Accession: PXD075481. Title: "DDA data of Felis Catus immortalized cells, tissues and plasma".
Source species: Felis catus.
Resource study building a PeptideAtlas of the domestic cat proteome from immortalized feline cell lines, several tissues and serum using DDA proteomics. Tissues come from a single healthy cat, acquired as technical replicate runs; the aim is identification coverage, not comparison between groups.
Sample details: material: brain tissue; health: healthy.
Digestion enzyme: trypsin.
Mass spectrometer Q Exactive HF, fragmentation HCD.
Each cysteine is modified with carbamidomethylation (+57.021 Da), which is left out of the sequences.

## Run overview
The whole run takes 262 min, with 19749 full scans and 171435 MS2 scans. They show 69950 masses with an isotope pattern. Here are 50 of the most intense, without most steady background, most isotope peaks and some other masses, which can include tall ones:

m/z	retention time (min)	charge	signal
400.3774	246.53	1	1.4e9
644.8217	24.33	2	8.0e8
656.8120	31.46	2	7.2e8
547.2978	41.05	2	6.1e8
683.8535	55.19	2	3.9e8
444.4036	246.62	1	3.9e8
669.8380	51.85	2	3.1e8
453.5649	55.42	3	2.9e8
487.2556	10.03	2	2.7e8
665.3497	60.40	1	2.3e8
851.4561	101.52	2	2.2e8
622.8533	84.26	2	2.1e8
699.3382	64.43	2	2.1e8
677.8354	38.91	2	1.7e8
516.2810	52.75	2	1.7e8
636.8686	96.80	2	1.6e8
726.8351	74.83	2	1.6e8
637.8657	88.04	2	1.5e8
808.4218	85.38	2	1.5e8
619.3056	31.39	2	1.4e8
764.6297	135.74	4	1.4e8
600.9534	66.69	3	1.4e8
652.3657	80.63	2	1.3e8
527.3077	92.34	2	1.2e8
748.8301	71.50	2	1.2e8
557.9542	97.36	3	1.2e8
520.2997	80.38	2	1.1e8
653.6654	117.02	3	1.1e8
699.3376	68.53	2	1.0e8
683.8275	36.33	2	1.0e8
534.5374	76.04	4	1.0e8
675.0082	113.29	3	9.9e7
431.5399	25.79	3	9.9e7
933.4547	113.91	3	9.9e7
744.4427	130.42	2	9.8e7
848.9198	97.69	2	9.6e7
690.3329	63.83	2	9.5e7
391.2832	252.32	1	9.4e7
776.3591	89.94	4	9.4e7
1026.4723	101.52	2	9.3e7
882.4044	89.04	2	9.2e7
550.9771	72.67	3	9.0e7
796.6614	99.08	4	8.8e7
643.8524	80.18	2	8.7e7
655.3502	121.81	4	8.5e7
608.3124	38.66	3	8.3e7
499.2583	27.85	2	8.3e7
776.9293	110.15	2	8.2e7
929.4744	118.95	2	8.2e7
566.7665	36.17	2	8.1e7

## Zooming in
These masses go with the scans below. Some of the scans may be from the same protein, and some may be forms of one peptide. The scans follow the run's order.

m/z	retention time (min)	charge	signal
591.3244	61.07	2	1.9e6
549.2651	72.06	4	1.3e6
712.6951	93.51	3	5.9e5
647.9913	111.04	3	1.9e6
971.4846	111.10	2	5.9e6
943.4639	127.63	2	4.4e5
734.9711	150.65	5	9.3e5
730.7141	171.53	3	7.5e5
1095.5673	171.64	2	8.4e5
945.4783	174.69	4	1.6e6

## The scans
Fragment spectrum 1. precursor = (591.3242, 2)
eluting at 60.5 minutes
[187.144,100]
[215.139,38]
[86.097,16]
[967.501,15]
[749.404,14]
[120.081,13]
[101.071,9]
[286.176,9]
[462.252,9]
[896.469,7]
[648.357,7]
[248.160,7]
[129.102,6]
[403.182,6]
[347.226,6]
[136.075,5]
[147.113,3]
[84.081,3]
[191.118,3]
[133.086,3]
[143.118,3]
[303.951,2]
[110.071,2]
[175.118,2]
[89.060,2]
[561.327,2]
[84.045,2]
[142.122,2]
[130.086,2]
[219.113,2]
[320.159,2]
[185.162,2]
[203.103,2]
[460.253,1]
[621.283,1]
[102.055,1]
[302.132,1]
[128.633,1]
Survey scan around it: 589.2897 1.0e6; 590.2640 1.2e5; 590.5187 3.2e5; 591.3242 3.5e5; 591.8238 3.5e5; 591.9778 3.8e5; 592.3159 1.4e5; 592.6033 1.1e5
Call: TLAFTSVDVTK
Confidence: 99%
Protein: Thioesterase domain-containing protein (ACOT13, A0ABI7ZDU6)
Fragment annotation: a2 at 187.144; b2 at 215.139; imm. L/I at 86.097; y9 at 967.501; y7 at 749.404; imm. F at 120.081; b3 at 286.176; y4 at 462.252; y8 at 896.469; y6 at 648.357; y2 at 248.160; y1-H2O at 129.102; internal TSVD at 403.182; y3 at 347.226; y1 at 147.113; imm. K-NH3 at 84.081; internal AF-CO at 191.118; y5 at 561.327; y1-NH3 at 130.086; internal AF at 219.113; internal AFT at 320.159; internal SVD at 302.132

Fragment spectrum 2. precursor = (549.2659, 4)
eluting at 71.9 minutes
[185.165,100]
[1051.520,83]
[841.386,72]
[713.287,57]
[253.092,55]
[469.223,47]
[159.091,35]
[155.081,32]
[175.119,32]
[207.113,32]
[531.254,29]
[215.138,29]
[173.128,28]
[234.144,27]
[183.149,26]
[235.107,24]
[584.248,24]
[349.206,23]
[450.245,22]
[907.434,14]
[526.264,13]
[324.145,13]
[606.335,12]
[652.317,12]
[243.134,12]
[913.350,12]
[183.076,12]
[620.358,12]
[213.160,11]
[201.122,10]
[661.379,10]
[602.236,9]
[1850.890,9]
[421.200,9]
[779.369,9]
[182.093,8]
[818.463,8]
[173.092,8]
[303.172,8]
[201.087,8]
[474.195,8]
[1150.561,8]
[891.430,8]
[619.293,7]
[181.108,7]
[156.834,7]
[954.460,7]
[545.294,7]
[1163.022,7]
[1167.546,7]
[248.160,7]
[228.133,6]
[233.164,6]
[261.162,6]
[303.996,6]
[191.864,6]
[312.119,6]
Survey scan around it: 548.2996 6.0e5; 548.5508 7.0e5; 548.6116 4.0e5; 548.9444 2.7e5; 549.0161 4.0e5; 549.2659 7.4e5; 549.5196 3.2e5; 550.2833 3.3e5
Call: LVQAEYWHDPIKEDMYR at M+1
Confidence: 95%
Protein: Palmitoyl-protein thioesterase 1 (PPT1, A0ABI8AIZ6)
Fragment annotation: a2 at 185.165; y8 at 1051.520; y6 at 841.386; y5 at 713.287; internal HD at 253.092; y3 at 469.223; imm. W at 159.091; y1 at 175.119; y4 at 584.248; y8++ at 526.264; internal WH at 324.145; internal AE-H2O at 183.076; b2 at 213.160; internal YWHD at 602.236; y6++ at 421.200; internal AE-CO at 173.092; internal AE at 201.087; b15+++ at 619.293; y7 at 954.460; internal VQ at 228.133

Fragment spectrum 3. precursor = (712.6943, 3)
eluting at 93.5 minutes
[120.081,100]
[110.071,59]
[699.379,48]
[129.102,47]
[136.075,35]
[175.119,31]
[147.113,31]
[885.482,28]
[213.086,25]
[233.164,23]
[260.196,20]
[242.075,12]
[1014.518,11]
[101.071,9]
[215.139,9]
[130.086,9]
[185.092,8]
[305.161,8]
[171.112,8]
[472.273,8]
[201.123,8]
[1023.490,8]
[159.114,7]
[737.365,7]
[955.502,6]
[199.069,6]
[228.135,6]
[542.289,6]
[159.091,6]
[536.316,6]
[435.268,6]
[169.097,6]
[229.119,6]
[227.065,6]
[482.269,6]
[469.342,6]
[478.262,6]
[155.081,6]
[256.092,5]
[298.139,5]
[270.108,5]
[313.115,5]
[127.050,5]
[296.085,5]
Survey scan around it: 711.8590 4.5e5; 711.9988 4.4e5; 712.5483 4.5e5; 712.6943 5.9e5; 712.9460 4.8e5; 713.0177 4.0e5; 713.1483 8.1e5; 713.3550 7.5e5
Call: GGLDVTHGQTGVESVYTIFR
Confidence: 90%
Protein: Rap-GAP domain-containing protein (RAP1GAP2, A0ABI7ZZE4)
Fragment annotation: imm. F at 120.081; imm. H at 110.071; y5 at 699.379; imm. Y at 136.075; y1 at 175.119; y7 at 885.482; y8 at 1014.518; imm. Q at 101.071; internal TI at 215.139; y2-NH3 at 305.161; internal GL at 171.112; internal VT at 201.123; b11 at 1023.490; b8 at 737.365; b3 at 228.135; y4 at 536.316; y3 at 435.268; internal LD at 229.119

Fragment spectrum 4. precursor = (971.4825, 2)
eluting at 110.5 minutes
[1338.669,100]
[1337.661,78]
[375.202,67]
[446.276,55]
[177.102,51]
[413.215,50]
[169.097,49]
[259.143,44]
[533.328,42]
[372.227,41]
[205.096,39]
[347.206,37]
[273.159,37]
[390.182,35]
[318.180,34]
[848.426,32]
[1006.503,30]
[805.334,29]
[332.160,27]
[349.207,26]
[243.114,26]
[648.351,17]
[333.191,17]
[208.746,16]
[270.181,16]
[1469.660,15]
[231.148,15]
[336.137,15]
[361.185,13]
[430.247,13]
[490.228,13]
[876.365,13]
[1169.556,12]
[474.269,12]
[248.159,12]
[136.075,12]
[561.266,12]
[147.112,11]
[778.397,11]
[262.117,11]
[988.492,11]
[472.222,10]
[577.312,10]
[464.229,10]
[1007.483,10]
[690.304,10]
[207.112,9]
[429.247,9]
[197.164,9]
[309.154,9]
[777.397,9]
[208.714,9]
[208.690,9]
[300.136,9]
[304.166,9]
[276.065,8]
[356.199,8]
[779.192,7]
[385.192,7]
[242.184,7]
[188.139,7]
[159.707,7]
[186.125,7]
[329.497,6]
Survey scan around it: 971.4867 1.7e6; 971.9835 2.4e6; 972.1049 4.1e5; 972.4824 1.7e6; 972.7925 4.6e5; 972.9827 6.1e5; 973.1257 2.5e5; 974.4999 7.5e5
Call: GFLGVMPAYSAAEDALTTK
Confidence: 99%
Protein: Ketimine reductase mu-crystallin (CRYM, A0ABI7YTM2)
Fragment annotation: y13 iso1 at 1338.669; y13 at 1337.661; b4 at 375.202; a5 at 446.276; a2 at 177.102; y5 at 533.328; b2 at 205.096; a4 at 347.206; b3 at 318.180; y8 at 848.426; y10 at 1006.503; internal PAY at 332.160; y3 at 349.207; y6 at 648.351; internal LGV at 270.181; internal PAYSA at 490.228; y11 at 1169.556; b5 at 474.269; y2 at 248.159; imm. Y at 136.075; internal PAYSAA at 561.266; y1 at 147.112; y10-H2O at 988.492; y7 at 777.397; internal MPA at 300.136; internal GVMP at 385.192

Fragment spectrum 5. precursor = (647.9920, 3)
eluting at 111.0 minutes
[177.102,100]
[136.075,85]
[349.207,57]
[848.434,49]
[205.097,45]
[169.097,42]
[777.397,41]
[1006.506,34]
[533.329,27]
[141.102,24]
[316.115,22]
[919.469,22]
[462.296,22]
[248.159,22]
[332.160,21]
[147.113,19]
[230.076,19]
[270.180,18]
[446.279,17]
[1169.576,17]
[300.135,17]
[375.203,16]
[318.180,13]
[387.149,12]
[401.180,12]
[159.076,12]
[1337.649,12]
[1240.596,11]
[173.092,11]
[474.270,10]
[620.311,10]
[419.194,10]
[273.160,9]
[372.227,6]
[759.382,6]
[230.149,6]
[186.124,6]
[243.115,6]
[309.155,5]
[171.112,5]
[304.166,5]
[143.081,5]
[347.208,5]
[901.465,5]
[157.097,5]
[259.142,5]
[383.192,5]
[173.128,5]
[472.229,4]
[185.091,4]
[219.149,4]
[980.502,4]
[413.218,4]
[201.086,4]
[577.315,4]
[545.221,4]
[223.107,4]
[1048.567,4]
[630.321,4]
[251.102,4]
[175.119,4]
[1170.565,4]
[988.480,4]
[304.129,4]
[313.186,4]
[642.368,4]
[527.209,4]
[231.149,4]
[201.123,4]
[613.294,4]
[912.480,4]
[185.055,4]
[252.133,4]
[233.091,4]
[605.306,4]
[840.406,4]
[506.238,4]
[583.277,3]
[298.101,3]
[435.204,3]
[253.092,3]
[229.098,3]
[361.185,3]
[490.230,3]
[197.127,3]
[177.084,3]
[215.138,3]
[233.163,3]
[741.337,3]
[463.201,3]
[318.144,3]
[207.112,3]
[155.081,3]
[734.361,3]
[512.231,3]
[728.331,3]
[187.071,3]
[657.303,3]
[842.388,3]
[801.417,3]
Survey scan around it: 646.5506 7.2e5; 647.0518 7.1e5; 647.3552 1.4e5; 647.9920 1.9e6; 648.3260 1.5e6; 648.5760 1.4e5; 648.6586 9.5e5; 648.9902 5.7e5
The same neutral mass as scan 4, at another charge. Shared peaks include that scan's y2, y3, y5, y7, y8, y10, y11 and y13.
Call: GFLGVMPAYSAAEDALTTK
Confidence: 99%
Protein: Ketimine reductase mu-crystallin (CRYM, A0ABI7YTM2)
Fragment annotation: a2 at 177.102; imm. Y at 136.075; y3 at 349.207; y8 at 848.434; b2 at 205.097; internal PA at 169.097; y7 at 777.397; y10 at 1006.506; y5 at 533.329; internal PA-CO at 141.102; internal AED at 316.115; y9 at 919.469; y4 at 462.296; y2 at 248.159; internal PAY at 332.160; y1 at 147.113; internal LGV at 270.180; y11 at 1169.576; internal MPA at 300.135; b4 at 375.203; b3 at 318.180; internal AAED at 387.149; internal SA at 159.076; y13 at 1337.649; y12 at 1240.596; internal AE-CO at 173.092; b5 at 474.270; internal PAYS at 419.194; y7-H2O at 759.382; y2-H2O at 230.149; internal LG at 171.112; internal AA at 143.081; a4 at 347.208; y9-H2O at 901.465; internal GV at 157.097; internal AE at 201.086; a6 at 577.315; internal YS-CO at 223.107; internal YS at 251.102; y10-H2O at 988.480; internal YS-H2O at 233.091; b6 at 605.306; internal AED-H2O at 298.101; internal MP at 229.098; internal PAYSA at 490.230; internal LT-H2O at 197.127; internal LT at 215.138; internal MPAY at 463.201; internal DA at 187.071

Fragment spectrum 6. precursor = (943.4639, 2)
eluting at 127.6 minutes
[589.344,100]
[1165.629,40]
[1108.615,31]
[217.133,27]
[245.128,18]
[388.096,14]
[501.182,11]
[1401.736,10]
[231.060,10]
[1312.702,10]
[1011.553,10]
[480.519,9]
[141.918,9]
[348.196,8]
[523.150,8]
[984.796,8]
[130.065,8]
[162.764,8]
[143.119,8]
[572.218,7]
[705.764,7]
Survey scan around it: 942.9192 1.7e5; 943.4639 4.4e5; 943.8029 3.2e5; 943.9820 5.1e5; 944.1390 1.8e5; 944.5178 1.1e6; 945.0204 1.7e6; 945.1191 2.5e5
Call: DDVPFFGPPLPDPAVFR
Confidence: 90%
Protein: Rap-GAP domain-containing protein (RAP1GAP, A0ABI8AHA6)
Fragment annotation: y5 at 589.344; y11 at 1165.629; y10 at 1108.615; internal PF-CO at 217.133; internal PF at 245.128; b2 at 231.060; y12 at 1312.702; y9 at 1011.553

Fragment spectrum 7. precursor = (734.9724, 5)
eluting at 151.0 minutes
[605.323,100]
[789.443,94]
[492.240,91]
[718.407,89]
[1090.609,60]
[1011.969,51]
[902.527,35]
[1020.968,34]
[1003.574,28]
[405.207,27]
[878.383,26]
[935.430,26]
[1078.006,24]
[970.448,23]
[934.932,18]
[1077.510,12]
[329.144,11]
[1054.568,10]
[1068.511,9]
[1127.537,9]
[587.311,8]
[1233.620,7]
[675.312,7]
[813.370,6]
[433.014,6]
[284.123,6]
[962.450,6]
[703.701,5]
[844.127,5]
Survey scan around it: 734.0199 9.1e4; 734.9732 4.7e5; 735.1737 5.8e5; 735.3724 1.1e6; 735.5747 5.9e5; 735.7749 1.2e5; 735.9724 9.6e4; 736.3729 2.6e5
Call: VEDDHTNKYGTLHGGMIATLVDNVSTLALISTER
Confidence: 90%
Protein: Thioesterase domain-containing protein (ACOT13, A0ABI7ZDU6)
Fragment annotation: y5 at 605.323; y7 at 789.443; y4 at 492.240; y6 at 718.407; y10 at 1090.609; b19-H2O++ at 1011.969; y8 at 902.527; b19++ at 1020.968; y9 at 1003.574; y3 at 405.207; b16++ at 878.383; b17++ iso1 at 935.430; b20++ iso1 at 1078.006; b18++ at 970.448; b17++ at 934.932; b20++ at 1077.510; internal VDN at 329.144; b20-H2O++ at 1068.511; y5-H2O at 587.311

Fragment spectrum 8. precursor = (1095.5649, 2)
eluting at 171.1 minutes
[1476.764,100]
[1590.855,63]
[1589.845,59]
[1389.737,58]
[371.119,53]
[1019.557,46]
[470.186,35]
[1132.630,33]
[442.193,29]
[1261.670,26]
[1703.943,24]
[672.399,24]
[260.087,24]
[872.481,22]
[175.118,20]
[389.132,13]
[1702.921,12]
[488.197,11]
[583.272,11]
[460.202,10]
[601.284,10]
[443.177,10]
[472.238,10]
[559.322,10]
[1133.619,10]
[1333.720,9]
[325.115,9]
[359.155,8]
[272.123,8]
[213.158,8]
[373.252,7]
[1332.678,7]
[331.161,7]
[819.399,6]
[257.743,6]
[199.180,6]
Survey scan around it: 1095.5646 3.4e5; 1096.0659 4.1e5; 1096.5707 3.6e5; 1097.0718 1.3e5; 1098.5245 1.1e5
Call: ESGDVLLSGAEIFAELGEVVR
Confidence: 99%
Protein: Ketimine reductase mu-crystallin (CRYM, A0ABI7YTM2)
Fragment annotation: y14 at 1476.764; y15 iso1 at 1590.855; y15 at 1589.845; y13 at 1389.737; b4-H2O at 371.119; y9 at 1019.557; b5-H2O at 470.186; y10 at 1132.630; y11 at 1261.670; y6 at 672.399; internal SGD at 260.087; y8 at 872.481; y1 at 175.118; b4 at 389.132; y16 at 1702.921; b5 at 488.197; b6-H2O at 583.272; a5 at 460.202; b6 at 601.284; y5 at 559.322; internal SGDV at 359.155; internal GDV at 272.123; internal VL at 213.158; y3 at 373.252

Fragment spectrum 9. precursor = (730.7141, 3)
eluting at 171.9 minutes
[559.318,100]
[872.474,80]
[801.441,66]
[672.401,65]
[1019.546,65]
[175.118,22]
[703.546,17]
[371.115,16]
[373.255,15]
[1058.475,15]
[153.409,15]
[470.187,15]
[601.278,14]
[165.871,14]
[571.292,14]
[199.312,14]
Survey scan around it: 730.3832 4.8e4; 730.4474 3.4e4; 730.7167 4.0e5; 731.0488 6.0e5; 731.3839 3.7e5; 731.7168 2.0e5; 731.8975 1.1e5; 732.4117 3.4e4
Same neutral mass as scan 8, in a different charge state. The peaks in common include scan 8's b6, y1, y3, y5, y6, y8 and y9.
Call: ESGDVLLSGAEIFAELGEVVR
Confidence: 90%
Protein: Ketimine reductase mu-crystallin (CRYM, A0ABI7YTM2)
Fragment annotation: y5 at 559.318; y8 at 872.474; y7 at 801.441; y6 at 672.401; y9 at 1019.546; y1 at 175.118; b4-H2O at 371.115; y3 at 373.255; b5-H2O at 470.187; b6 at 601.278

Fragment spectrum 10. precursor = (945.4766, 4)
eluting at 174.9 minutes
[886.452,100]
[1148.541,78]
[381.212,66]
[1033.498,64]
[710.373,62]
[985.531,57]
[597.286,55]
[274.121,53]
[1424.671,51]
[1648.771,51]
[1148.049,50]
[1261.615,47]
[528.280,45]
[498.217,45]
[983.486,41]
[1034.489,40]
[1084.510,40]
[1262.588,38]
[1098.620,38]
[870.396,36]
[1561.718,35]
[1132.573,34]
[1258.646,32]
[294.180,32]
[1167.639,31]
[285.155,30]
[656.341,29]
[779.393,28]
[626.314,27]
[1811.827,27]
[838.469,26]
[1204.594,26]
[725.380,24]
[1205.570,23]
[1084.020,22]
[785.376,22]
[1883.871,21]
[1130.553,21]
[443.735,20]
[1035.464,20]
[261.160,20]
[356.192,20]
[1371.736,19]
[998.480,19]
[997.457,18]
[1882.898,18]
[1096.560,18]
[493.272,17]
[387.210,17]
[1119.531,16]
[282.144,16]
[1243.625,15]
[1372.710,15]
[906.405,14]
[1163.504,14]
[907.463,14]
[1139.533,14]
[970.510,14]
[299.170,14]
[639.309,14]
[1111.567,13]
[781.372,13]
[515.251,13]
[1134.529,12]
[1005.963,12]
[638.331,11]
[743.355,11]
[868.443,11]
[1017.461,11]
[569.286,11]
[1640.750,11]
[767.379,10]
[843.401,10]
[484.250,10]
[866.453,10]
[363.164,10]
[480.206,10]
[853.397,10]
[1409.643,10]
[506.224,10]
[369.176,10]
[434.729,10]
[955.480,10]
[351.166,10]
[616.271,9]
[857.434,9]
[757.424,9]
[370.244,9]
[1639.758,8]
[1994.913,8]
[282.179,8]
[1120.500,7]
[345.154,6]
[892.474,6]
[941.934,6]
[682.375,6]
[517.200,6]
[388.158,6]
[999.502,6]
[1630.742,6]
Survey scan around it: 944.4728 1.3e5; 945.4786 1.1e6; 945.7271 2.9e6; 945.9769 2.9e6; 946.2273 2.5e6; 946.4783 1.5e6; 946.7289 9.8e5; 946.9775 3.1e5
Call: FLKPPSSEVLCILGAGVQAYSHYEVFTEQFSFK
Confidence: 99%
Protein: Ketimine reductase mu-crystallin (CRYM, A0ABI7YTM2)
Fragment annotation: b8 at 886.452; y20++ iso1 at 1148.541; y3 at 381.212; y8 at 1033.498; b9 at 985.531; internal PPSSEV at 597.286; internal LC at 274.121; y11 at 1424.671; y13 at 1648.771; y20++ at 1148.049; y10 at 1261.615; y4 at 528.280; internal PPSSE at 498.217; b10 at 1098.620; y12 at 1561.718; y9 at 1132.573; b11 at 1258.646; y2 at 294.180; internal GVQ at 285.155; y5 at 656.341; y14 at 1811.827; y21++ at 1204.594; y18++ at 1084.020; y6 at 785.376; b8++ at 443.735; b2 at 261.160; internal AGVQ at 356.192; b12 at 1371.736; y16-NH3++ at 997.457; b9++ at 493.272; y19++ at 1119.531; internal PPS at 282.144; y14++ at 906.405; y20-NH3++ at 1139.533; internal VQA at 299.170; y5-NH3 at 639.309; y12++ at 781.372; y16++ at 1005.963; y5-H2O at 638.331; b8-H2O at 868.443; y6-H2O at 767.379; internal QAY at 363.164; internal FTEQ at 506.224; internal PPSS at 369.176; b8-H2O++ at 434.729; b7 at 757.424; y15++ at 941.934; internal SHYE at 517.200; y13-H2O at 1630.742

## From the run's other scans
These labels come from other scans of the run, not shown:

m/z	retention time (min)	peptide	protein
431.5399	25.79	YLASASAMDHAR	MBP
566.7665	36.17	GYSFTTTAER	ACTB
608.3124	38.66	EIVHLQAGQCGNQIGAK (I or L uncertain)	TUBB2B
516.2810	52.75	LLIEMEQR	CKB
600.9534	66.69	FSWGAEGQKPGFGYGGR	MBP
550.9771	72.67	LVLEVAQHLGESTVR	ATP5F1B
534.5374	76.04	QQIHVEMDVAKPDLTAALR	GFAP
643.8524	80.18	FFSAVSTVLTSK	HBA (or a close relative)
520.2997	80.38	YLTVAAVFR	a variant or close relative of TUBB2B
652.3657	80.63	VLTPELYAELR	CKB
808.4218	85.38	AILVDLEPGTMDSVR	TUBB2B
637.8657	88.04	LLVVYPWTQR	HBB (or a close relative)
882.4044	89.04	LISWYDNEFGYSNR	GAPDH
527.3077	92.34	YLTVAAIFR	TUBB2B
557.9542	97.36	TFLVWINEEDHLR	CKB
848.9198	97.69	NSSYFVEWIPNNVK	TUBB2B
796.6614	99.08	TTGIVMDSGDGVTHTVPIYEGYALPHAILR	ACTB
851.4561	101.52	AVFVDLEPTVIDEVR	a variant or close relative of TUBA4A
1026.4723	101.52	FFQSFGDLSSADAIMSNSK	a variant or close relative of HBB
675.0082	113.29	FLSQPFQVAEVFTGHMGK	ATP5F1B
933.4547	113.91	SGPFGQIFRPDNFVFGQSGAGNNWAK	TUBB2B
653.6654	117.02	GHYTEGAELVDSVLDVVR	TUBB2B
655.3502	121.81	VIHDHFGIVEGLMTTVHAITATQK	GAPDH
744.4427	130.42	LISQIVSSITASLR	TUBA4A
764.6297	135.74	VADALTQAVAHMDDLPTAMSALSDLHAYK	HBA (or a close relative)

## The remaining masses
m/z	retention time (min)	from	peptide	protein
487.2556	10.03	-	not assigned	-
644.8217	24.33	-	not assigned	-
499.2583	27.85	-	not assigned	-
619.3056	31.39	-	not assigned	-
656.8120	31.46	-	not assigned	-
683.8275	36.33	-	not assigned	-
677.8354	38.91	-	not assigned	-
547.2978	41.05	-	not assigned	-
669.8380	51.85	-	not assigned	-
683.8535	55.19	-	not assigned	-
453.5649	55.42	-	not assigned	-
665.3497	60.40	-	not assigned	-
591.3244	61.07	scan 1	TLAFTSVDVTK	ACOT13
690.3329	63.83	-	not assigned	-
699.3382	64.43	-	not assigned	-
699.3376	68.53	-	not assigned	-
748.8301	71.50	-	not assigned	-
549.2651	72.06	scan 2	LVQAEYWHDPIKEDMYR at M+1	PPT1
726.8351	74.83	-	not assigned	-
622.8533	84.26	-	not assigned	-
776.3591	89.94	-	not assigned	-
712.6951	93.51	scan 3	GGLDVTHGQTGVESVYTIFR	RAP1GAP2
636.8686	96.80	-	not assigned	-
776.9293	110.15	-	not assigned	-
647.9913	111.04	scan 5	GFLGVMPAYSAAEDALTTK	CRYM
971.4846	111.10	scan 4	GFLGVMPAYSAAEDALTTK	CRYM
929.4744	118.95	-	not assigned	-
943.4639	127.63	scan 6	DDVPFFGPPLPDPAVFR	RAP1GAP
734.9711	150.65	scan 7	VEDDHTNKYGTLHGGMIATLVDNVSTLALISTER	ACOT13
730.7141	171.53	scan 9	ESGDVLLSGAEIFAELGEVVR	CRYM
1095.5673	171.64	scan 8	ESGDVLLSGAEIFAELGEVVR	CRYM
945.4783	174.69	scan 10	FLKPPSSEVLCILGAGVQAYSHYEVFTEQFSFK	CRYM
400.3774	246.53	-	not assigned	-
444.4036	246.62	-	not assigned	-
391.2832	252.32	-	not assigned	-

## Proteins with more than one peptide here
- Scans 1 and 7: 2 peptides of Thioesterase domain-containing protein (ACOT13, A0ABI7ZDU6). These scans cover residues 44-77 and 112-122 of its 145 residues.
- Scans 4, 5, 8, 9 and 10: 3 peptides of Ketimine reductase mu-crystallin (CRYM, A0ABI7YTM2). These scans cover residues 57-75, 130-162 and 257-277 of its 314 residues.